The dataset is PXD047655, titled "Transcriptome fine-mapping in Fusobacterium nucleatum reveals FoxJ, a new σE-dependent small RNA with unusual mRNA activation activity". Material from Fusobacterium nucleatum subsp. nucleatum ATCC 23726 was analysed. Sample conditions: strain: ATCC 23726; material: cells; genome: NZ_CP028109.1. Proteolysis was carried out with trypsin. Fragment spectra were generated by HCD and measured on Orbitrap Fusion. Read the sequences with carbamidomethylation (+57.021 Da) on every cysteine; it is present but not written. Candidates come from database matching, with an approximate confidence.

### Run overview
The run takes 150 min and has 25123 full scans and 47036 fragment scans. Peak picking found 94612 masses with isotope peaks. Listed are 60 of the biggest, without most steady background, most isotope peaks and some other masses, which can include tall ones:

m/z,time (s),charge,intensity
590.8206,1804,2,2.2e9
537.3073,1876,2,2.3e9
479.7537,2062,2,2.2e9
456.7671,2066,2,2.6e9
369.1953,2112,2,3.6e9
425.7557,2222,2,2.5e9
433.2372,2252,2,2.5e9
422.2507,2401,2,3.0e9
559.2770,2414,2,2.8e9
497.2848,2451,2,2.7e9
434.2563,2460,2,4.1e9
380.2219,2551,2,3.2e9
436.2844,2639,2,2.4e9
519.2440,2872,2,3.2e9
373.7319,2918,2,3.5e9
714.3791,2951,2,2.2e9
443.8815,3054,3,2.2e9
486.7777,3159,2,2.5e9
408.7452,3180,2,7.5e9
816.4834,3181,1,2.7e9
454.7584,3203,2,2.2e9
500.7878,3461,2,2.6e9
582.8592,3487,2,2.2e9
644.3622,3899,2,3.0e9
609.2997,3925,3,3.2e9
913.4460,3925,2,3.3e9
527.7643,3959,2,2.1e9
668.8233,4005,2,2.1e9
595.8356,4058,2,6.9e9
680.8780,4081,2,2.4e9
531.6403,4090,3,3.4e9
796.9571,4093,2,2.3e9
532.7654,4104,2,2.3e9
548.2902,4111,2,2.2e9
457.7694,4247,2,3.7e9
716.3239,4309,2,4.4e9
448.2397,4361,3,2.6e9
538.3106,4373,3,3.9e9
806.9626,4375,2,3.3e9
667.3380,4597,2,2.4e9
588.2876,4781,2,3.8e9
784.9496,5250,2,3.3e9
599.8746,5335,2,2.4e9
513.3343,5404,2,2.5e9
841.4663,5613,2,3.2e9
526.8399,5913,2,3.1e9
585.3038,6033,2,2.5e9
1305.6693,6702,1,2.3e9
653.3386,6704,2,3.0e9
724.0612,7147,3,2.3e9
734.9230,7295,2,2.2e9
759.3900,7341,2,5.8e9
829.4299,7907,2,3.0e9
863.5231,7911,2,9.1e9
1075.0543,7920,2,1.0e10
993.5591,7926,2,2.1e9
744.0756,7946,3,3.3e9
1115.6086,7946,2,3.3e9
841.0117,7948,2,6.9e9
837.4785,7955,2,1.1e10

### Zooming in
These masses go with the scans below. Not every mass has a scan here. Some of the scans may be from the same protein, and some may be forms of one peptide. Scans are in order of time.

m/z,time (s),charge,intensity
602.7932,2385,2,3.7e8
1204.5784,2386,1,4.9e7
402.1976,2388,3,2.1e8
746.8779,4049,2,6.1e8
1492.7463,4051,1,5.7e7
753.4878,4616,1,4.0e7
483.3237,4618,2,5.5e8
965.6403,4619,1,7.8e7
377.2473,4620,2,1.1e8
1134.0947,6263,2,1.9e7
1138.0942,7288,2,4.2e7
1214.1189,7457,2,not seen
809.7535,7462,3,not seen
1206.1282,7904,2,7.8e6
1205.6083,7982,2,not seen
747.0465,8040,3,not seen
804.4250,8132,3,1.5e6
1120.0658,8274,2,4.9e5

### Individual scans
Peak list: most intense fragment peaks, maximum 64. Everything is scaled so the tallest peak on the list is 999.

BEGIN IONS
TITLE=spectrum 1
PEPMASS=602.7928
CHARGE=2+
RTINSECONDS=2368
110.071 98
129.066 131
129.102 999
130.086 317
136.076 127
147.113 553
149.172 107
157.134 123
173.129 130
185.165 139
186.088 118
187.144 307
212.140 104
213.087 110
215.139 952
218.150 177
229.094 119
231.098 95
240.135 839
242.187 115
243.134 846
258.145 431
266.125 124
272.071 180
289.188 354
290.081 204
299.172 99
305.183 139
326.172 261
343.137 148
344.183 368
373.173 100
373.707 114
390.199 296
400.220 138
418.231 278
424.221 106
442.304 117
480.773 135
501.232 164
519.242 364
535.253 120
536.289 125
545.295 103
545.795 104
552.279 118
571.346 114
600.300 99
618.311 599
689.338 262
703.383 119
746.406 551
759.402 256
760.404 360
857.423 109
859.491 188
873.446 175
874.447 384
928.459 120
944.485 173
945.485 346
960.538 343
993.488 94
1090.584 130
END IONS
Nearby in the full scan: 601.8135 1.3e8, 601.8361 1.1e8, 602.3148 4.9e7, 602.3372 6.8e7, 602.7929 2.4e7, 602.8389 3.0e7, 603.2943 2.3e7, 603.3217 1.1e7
Identified fragments: imm(H) (110.071) | y1-H2O (129.102) | y1-NH3 (130.086) | imm(Y) (136.076) | y1 (147.113) | b2-H2O (272.071) | b2 (290.081) | y3 (424.221) | y4-NH3 (535.253) | y4 (552.279) | y5 (689.338)
Best candidate: ECLIHQNYK
Assignment confidence: strong
Source protein: Putative enoyl-[acyl-carrier-protein] reductase II (fabI, D5RC53)
Apparently also in the isolation window: IETLKVENEK/2 at m/z 601.84, with b2 (243.134) | b3 (344.183) | y3 (390.199) | y4 (519.242) | y5 (618.311) | y6 (746.406) | y7 (859.491) | y8 (960.538)

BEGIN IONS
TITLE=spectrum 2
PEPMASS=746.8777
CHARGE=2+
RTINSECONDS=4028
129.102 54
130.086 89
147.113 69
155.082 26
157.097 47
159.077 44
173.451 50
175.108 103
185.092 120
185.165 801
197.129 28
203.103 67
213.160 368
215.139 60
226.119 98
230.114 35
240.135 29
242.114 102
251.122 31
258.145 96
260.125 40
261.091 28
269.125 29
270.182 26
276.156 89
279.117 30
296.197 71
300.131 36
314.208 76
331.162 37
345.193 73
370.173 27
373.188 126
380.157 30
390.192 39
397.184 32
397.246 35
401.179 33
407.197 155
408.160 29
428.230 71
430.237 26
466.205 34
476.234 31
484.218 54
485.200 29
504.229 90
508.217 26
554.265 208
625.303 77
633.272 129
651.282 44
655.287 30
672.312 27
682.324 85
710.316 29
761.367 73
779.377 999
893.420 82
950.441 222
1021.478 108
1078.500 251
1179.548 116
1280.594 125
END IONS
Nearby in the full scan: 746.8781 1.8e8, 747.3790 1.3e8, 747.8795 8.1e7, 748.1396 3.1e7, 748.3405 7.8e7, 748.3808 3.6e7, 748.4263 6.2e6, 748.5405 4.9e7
Identified fragments: y1-H2O (129.102) | y1-NH3 (130.086) | y1 (147.113) | internal PG (155.082) | internal TG (159.077) | internal TT-CO (175.108) | internal TT-H2O (185.092) | a2 (185.165) | internal IT-H2O (197.129) | internal TT (203.103) | b2 (213.160) | internal IT (215.139) | internal PGA (226.119) | internal TGA (230.114) | internal TTG-H2O (242.114) | internal FM-CO (251.122) | y2-H2O (258.145) | internal TTG (260.125) | internal ME (261.091) | internal GNP (269.125) | y2 (276.156) | internal FM (279.117) | b3-H2O (296.197) | internal GAGN (300.131) | b3 (314.208) | internal TTGA (331.162) | internal PGAF (373.188) | y7++ (390.192) | b4-H2O (397.246) | y3 (407.197) | internal FME (408.160) | internal PGAFM (504.229) | y4 (554.265) | y5 (625.303) | internal PGAFME (633.272) | y6 (682.324) | y7-H2O (761.367) | y7 (779.377) | y8 (893.420) | y9 (950.441) | y10 (1021.478) | y11 (1078.500) | y12 (1179.548) | y13 (1280.594)
Best candidate: VITTGAGNPGAFMEK
Assignment confidence: very strong
Source protein: Putative enoyl-[acyl-carrier-protein] reductase II (fabI, D5RC53)

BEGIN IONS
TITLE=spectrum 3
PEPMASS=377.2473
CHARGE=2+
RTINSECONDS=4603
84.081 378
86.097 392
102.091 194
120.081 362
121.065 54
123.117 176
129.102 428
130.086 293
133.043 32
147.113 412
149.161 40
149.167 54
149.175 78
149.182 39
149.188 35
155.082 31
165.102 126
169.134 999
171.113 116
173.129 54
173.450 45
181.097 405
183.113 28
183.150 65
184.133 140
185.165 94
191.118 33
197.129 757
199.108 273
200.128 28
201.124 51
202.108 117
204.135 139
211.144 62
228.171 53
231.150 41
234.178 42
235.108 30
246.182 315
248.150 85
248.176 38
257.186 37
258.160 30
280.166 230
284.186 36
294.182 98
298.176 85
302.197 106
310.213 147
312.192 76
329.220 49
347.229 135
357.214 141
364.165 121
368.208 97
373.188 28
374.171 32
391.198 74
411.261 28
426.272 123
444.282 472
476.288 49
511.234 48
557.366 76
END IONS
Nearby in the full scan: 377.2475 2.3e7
Identified fragments: imm(K-NH3) (84.081) | imm(L/I) (86.097) | y1-H2O (129.102) | y1-NH3 (130.086) | y1 (147.113) | a2 (169.134) | internal PT-CO (171.113) | internal TV-CO (173.129) | internal PT-H2O (181.097) | internal TV-H2O (183.113) | internal IP-CO (183.150) | b2 (197.129) | internal PT (199.108) | internal TV (201.124) | internal IP (211.144) | y2-H2O (228.171) | y2 (246.182) | internal PTV-H2O (280.166) | internal IPT-H2O (294.182) | internal PTV (298.176) | b3 (310.213) | internal IPT (312.192) | y3-H2O (329.220) | y3 (347.229) | internal VIPT (411.261) | y4-H2O (426.272) | y4 (444.282) | y5 (557.366)
Best candidate: PVIPTVK
Assignment confidence: very strong
Source protein: Putative enoyl-[acyl-carrier-protein] reductase II (fabI, D5RC53)

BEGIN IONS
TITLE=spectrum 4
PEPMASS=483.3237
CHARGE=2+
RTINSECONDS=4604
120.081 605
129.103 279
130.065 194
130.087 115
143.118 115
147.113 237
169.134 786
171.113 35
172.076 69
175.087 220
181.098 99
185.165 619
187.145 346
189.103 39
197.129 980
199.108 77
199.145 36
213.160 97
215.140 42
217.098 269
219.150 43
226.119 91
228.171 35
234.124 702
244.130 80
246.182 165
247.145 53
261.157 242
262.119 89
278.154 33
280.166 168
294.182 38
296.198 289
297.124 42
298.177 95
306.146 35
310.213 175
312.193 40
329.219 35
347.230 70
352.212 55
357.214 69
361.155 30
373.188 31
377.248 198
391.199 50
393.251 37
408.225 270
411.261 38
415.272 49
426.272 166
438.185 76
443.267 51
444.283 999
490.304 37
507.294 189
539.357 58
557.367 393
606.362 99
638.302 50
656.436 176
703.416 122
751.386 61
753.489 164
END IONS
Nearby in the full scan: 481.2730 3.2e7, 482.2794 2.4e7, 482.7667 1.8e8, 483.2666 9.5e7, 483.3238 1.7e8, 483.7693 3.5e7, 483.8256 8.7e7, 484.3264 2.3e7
Against scan 3, this peptide measures about 212.15 Da heavier. Shared peaks include that scan's y1, y2, y3, y4 and y5.
Identified fragments: y1-H2O (129.103) | y1-NH3 (130.087) | y1 (147.113) | a2 (185.165) | b2 (213.160) | y2-H2O (228.171) | y2 (246.182) | internal PTV-H2O (280.166) | internal IPT-H2O (294.182) | internal PTV (298.177) | b3 (310.213) | internal IPT (312.193) | y3-H2O (329.219) | y3 (347.230) | y7++ (377.248) | internal VIPT (411.261) | y4-H2O (426.272) | y4 (444.283) | y5-H2O (539.357) | y5 (557.367) | y6 (656.436) | y7 (753.489)
Best candidate: VIPVIPTVK
Assignment confidence: very strong
Source protein: Putative enoyl-[acyl-carrier-protein] reductase II (fabI, D5RC53)
Apparently also in the isolation window: NFPVVFNK/2 at m/z 482.77, with y2 (261.157) | b2 (262.119) | y3 (408.225) | y4 (507.294) | y5 (606.362) | y6 (703.416)

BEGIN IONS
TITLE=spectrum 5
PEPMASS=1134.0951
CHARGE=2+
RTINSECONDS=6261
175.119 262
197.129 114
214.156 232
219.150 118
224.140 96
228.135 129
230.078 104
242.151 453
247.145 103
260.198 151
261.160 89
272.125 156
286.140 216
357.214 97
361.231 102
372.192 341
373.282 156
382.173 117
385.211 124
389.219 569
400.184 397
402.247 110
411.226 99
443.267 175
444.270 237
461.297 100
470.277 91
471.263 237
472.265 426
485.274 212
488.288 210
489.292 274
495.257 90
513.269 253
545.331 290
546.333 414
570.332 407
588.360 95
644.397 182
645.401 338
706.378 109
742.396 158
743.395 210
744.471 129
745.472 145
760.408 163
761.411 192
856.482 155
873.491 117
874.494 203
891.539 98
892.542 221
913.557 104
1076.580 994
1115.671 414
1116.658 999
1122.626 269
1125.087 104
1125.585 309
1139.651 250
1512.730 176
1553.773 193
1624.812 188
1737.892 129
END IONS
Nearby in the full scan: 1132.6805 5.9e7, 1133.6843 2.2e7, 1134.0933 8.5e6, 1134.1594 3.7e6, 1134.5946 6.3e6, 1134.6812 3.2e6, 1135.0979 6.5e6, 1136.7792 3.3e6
Identified fragments: y1 (175.119) | internal GGL (228.135) | b3 (230.078) | internal IAG (242.151) | b5-H2O (382.173) | b5 (400.184) | y3 (402.247) | a6 (485.274) | b6-H2O (495.257) | b6 (513.269) | y7 (913.557) | y21++ (1076.580) | y9-NH3 (1122.626) | parent-H2O++ (1125.087) | parent-NH3++ (1125.585) | y9 (1139.651) | y14-NH3 (1553.773) | y15-NH3 (1624.812) | y16-NH3 (1737.892)
Best candidate: DGGLGIIAGGGMEPELLRENIR
Assignment confidence: strong
Source protein: Putative enoyl-[acyl-carrier-protein] reductase II (fabI, D5RC53)

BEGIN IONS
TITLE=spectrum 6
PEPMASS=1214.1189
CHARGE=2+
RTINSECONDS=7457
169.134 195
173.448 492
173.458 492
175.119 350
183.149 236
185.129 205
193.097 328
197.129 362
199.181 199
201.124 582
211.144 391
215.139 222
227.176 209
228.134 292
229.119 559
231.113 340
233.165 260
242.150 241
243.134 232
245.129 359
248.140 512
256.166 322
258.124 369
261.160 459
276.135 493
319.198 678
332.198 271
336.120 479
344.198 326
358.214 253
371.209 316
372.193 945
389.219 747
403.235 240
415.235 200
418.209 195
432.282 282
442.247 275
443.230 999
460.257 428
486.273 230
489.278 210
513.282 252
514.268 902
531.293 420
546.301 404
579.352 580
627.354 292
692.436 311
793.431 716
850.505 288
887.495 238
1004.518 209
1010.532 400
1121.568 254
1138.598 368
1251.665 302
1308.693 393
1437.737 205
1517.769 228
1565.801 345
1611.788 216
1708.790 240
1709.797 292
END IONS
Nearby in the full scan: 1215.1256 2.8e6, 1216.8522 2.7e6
Identified fragments: internal LA (185.129) | internal TI-H2O (197.129) | y2-NH3 (201.124) | internal TI (215.139) | internal FL-CO (233.165) | internal IQ (242.150) | a2 (248.140) | internal LAA (256.166) | b2-H2O (258.124) | internal FL (261.160) | b2 (276.135) | y3 (319.198) | internal FLA (332.198) | b3-H2O (371.209) | b3-NH3 (372.193) | b3 (389.219) | internal FLAA (403.235) | y4 (432.282) | b4-H2O (442.247) | b4-NH3 (443.230) | b4 (460.257) | b5-H2O (513.282) | b5-NH3 (514.268) | b5 (531.293) | y5 (579.352) | b6-NH3 (627.354) | y6 (692.436) | y8 (850.505) | y9 (1010.532) | y10-NH3 (1121.568) | y10 (1138.598) | y12 (1308.693) | y13 (1437.737) | y15 (1565.801)
Best candidate: QFLAALAM[+15.9949]GAEGIQCGTIFLTAK
Assignment confidence: strong
Source protein: Putative enoyl-[acyl-carrier-protein] reductase II (fabI, D5RC53)

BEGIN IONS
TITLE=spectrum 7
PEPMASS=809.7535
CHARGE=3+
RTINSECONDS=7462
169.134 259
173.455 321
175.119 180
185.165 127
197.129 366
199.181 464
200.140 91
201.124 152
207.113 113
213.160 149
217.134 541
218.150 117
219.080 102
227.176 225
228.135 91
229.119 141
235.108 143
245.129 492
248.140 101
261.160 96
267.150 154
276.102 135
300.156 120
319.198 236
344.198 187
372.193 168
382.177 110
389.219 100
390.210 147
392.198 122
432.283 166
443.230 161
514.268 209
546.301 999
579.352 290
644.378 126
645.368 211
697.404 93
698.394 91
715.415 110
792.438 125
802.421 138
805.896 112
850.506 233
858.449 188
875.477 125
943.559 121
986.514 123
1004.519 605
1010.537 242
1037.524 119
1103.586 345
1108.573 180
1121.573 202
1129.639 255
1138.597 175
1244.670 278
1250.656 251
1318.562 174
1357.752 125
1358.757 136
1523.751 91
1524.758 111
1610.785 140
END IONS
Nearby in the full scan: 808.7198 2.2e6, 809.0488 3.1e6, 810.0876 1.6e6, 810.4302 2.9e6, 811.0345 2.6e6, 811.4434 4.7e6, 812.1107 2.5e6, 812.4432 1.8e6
Same neutral mass as scan 6, in a different charge state and at about the same time. The peaks in common include scan 6's b3, y3, y4, y5, y8, y9 and y10.
Identified fragments: y2-H2O (200.140) | y2-NH3 (201.124) | y2 (218.150) | a2 (248.140) | internal AM[+15.9949]G (276.102) | internal EGI (300.156) | y3 (319.198) | b3-NH3 (372.193) | b3 (389.219) | y4 (432.283) | b4-NH3 (443.230) | b5-NH3 (514.268) | y5 (579.352) | b6 (644.378) | b7-H2O (697.404) | b7-NH3 (698.394) | b7 (715.415) | y8 (850.506) | y9 (1010.537) | y10-NH3 (1121.573) | y10 (1138.597)
Best candidate: QFLAALAM[+15.9949]GAEGIQCGTIFLTAK
Assignment confidence: strong
Source protein: Putative enoyl-[acyl-carrier-protein] reductase II (fabI, D5RC53)

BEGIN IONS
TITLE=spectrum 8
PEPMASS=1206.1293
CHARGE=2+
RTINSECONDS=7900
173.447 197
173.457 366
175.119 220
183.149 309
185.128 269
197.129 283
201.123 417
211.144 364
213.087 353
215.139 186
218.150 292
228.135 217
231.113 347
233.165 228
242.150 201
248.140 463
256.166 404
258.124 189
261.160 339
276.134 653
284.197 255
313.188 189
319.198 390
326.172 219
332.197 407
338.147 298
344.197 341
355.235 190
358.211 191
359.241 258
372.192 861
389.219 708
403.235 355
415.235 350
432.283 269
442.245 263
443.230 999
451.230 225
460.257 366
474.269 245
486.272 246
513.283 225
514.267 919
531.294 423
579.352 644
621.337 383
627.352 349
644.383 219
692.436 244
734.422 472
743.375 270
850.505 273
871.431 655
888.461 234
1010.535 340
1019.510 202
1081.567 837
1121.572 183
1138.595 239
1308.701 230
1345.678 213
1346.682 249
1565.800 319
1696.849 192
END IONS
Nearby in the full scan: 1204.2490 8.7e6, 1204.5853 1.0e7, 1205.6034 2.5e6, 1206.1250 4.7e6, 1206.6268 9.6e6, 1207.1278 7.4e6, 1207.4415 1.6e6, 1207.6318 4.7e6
Against scan 6, the neutral mass is about 15.98 Da lighter. The peaks in common include that scan's y4, y5, y6, y8, y9, y10, y12 and y15.
Identified fragments: internal LA (185.128) | internal TI-H2O (197.129) | y2-NH3 (201.123) | internal TI (215.139) | y2 (218.150) | internal FL-CO (233.165) | internal IQ (242.150) | a2 (248.140) | internal LAA (256.166) | b2-H2O (258.124) | internal FL (261.160) | b2 (276.134) | y3 (319.198) | internal FLA (332.197) | b3-NH3 (372.192) | b3 (389.219) | internal FLAA (403.235) | y4 (432.283) | b4-H2O (442.245) | b4-NH3 (443.230) | b4 (460.257) | b5-H2O (513.283) | b5-NH3 (514.267) | b5 (531.294) | y5 (579.352) | b6-NH3 (627.352) | b6 (644.383) | y6 (692.436) | y8 (850.505) | y9 (1010.535) | y10-NH3 (1121.572) | y10 (1138.595) | y12 (1308.701) | y15 (1565.800) | y16 (1696.849)
Best candidate: QFLAALAMGAEGIQCGTIFLTAK
Assignment confidence: very strong
Source protein: Putative enoyl-[acyl-carrier-protein] reductase II (fabI, D5RC53)

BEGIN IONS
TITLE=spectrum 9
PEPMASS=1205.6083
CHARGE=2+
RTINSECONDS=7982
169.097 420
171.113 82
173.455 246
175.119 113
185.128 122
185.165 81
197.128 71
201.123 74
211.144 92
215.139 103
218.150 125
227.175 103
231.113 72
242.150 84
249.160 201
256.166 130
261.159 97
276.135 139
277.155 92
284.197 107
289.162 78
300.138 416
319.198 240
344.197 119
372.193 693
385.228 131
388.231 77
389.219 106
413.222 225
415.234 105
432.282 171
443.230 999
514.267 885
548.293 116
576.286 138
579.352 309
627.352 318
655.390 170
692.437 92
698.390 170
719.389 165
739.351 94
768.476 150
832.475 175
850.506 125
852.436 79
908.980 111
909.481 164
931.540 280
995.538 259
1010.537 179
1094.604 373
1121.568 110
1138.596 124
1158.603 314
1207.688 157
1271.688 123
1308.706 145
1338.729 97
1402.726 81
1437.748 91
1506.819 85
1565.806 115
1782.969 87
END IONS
Compared with scan 6, this peptide measures about 17.02 Da lighter. Recurring here: that scan's y5, y6, y8, y9, y10, y12, y13 and y15. Shifted by that mass: that scan's b3 to 372.193, b4 to 443.230, b5 to 514.267.
Identified fragments: internal GI (171.113) | internal LA (185.128) | internal TI-H2O (197.128) | y2-NH3 (201.123) | internal TI (215.139) | y2 (218.150) | a2 (231.113) | internal IQ (242.150) | internal LAA (256.166) | internal FL (261.159) | y3 (319.198) | a3 (344.197) | b3 (372.193) | a4 (415.234) | y4 (432.282) | b4 (443.230) | b5 (514.267) | y5 (579.352) | b6 (627.352) | y6 (692.437) | b7 (698.390) | y8 (850.506) | b10-CH4SO (909.481) | y9 (1010.537) | y10-NH3 (1121.568) | y10 (1138.596) | y12 (1308.706) | y13 (1437.748) | y15 (1565.806)
Best candidate: [-17.0265]-QFLAALAM[+15.9949]GAEGIQCGTIFLTAK
Assignment confidence: very strong
Source protein: Putative enoyl-[acyl-carrier-protein] reductase II (fabI, D5RC53)

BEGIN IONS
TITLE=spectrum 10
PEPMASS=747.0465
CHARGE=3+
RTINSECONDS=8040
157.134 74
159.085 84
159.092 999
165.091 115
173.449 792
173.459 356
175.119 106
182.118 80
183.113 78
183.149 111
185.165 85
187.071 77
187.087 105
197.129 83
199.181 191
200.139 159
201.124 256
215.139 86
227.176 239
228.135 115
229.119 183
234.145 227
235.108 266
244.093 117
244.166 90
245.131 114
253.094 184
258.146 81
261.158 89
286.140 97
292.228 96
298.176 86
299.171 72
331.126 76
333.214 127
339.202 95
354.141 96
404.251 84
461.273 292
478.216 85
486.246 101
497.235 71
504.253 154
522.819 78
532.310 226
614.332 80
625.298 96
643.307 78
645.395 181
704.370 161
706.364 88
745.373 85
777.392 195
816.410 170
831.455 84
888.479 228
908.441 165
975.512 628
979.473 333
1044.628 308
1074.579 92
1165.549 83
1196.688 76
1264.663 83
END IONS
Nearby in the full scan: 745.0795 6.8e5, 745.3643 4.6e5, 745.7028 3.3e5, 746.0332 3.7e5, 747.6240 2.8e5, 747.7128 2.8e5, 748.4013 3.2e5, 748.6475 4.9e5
Identified fragments: imm(W) (159.092) | internal GAV (228.135) | y2 (234.145) | internal GGE (244.093) | y6-NH3++ (258.146) | internal AGAV (299.171) | internal SGGE (331.126) | y3 (333.214) | y4 (404.251) | y5 (461.273) | y6 (532.310) | internal PIFQGA (614.332) | y7 (645.395) | b6 (706.364) | b7 (777.392) | y9 (831.455) | y10 (888.479) | b8 (908.441) | y11 (975.512) | b9 (979.473) | y12 (1074.579) | b10 (1165.549)
Best candidate: YPIFQGAMAWVSGGELAGAVSK
Assignment confidence: very strong
Source protein: Putative enoyl-[acyl-carrier-protein] reductase II (fabI, D5RC53)

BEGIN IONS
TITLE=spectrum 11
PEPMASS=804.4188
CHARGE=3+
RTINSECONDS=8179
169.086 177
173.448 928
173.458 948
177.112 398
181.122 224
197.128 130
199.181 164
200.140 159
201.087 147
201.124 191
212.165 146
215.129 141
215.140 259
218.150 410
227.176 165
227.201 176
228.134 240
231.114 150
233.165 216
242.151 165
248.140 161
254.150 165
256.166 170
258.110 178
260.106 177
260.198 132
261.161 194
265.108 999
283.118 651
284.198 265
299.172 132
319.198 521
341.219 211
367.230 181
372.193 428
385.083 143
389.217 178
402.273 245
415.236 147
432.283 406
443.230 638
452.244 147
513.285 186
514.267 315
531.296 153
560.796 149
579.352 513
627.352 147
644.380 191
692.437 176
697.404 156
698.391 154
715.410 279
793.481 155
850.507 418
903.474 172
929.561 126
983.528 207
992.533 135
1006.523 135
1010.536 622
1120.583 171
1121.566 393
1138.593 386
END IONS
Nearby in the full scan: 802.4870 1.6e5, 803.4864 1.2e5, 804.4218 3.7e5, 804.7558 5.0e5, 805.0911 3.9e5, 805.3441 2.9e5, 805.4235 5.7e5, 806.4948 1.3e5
Same neutral mass as scan 8, in a different charge state, but 5 min later. Recurring here: scan 8's y2, y3, y4, y5, y6, y8, y9 and y10.
Identified fragments: internal TI-H2O (197.128) | y2-H2O (200.140) | internal AE (201.087) | y2-NH3 (201.124) | internal TI (215.140) | y2 (218.150) | internal FL-CO (233.165) | internal IQ (242.151) | a2 (248.140) | internal LAA (256.166) | internal GAE (258.110) | internal AMG (260.106) | internal FL (261.161) | internal GIQ (299.172) | y3 (319.198) | b3-NH3 (372.193) | b3 (389.217) | y4 (432.283) | b4-NH3 (443.230) | b5-H2O (513.285) | b5-NH3 (514.267) | b5 (531.296) | y10-H2O++ (560.796) | y5 (579.352) | b6-NH3 (627.352) | b6 (644.380) | y6 (692.437) | b7-H2O (697.404) | b7-NH3 (698.391) | b7 (715.410) | y7 (793.481) | y8 (850.507) | b9 (903.474) | y9-H2O (992.533) | y9 (1010.536) | y10-H2O (1120.583) | y10-NH3 (1121.566) | y10 (1138.593)
Best candidate: QFLAALAMGAEGIQCGTIFLTAK
Assignment confidence: very strong
Source protein: Putative enoyl-[acyl-carrier-protein] reductase II (fabI, D5RC53)

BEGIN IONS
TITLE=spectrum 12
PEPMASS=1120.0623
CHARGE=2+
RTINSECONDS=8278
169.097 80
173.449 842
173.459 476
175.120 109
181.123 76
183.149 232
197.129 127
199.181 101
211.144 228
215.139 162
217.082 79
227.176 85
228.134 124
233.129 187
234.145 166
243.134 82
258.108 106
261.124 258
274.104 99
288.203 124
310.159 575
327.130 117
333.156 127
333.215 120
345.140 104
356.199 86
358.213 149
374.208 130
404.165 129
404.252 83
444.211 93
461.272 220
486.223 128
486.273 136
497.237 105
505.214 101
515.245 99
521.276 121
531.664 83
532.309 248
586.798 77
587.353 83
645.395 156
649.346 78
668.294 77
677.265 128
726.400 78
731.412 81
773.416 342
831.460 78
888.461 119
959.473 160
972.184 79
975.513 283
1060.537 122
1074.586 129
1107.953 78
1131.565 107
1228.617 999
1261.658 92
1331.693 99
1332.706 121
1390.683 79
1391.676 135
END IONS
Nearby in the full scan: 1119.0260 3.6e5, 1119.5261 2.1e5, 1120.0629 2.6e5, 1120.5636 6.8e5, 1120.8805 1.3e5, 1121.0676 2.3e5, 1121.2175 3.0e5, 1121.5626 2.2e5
The same neutral mass as scan 10, in a different charge state, but 4 min later. Shared peaks include that scan's y3, y4, y5, y6, y7, y9, y11 and y12.
Identified fragments: internal GAV (228.134) | a2 (233.129) | y2 (234.145) | b2 (261.124) | internal FQG (333.156) | y3 (333.215) | b3-H2O (356.199) | internal PIF (358.213) | b3 (374.208) | y4 (404.252) | y5 (461.272) | internal PIFQ (486.273) | b4 (521.276) | y6 (532.309) | y7 (645.395) | y9 (831.460) | y11 (975.513) | y12 (1074.586) | y14 (1331.693) | y14 iso1 (1332.706) | b13-H2O (1390.683)
Best candidate: YPIFQGAMAWVSGGELAGAVSK
Assignment confidence: very strong
Source protein: Putative enoyl-[acyl-carrier-protein] reductase II (fabI, D5RC53)

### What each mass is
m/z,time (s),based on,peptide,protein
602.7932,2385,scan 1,ECLIHQNYK,fabI
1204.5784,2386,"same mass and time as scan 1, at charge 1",ECLIHQNYK,fabI
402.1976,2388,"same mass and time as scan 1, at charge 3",ECLIHQNYK,fabI
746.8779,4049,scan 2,VITTGAGNPGAFMEK,fabI
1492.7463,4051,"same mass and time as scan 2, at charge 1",VITTGAGNPGAFMEK,fabI
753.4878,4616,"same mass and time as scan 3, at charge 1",PVIPTVK,fabI
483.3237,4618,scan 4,VIPVIPTVK,fabI
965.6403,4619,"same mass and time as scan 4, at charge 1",VIPVIPTVK,fabI
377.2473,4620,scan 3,PVIPTVK,fabI
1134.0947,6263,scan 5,DGGLGIIAGGGMEPELLRENIR,fabI
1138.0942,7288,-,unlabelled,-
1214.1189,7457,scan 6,QFLAALAM[+15.9949]GAEGIQCGTIFLTAK,fabI
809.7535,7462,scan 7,QFLAALAM[+15.9949]GAEGIQCGTIFLTAK,fabI
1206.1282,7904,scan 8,QFLAALAMGAEGIQCGTIFLTAK,fabI
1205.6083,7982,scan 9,[-17.0265]-QFLAALAM[+15.9949]GAEGIQCGTIFLTAK,fabI
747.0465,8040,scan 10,YPIFQGAMAWVSGGELAGAVSK,fabI
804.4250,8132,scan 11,QFLAALAMGAEGIQCGTIFLTAK,fabI
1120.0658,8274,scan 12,YPIFQGAMAWVSGGELAGAVSK,fabI

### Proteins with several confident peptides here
- Scans 1, 2, 3, 4, 5, 6, 7, 8, 9, 10, 11 and 12: 7 peptides of Putative enoyl-[acyl-carrier-protein] reductase II (fabI, D5RC53). These scans cover residues 14-57, 92-106, 114-122 and 177-208 of its 318 residues.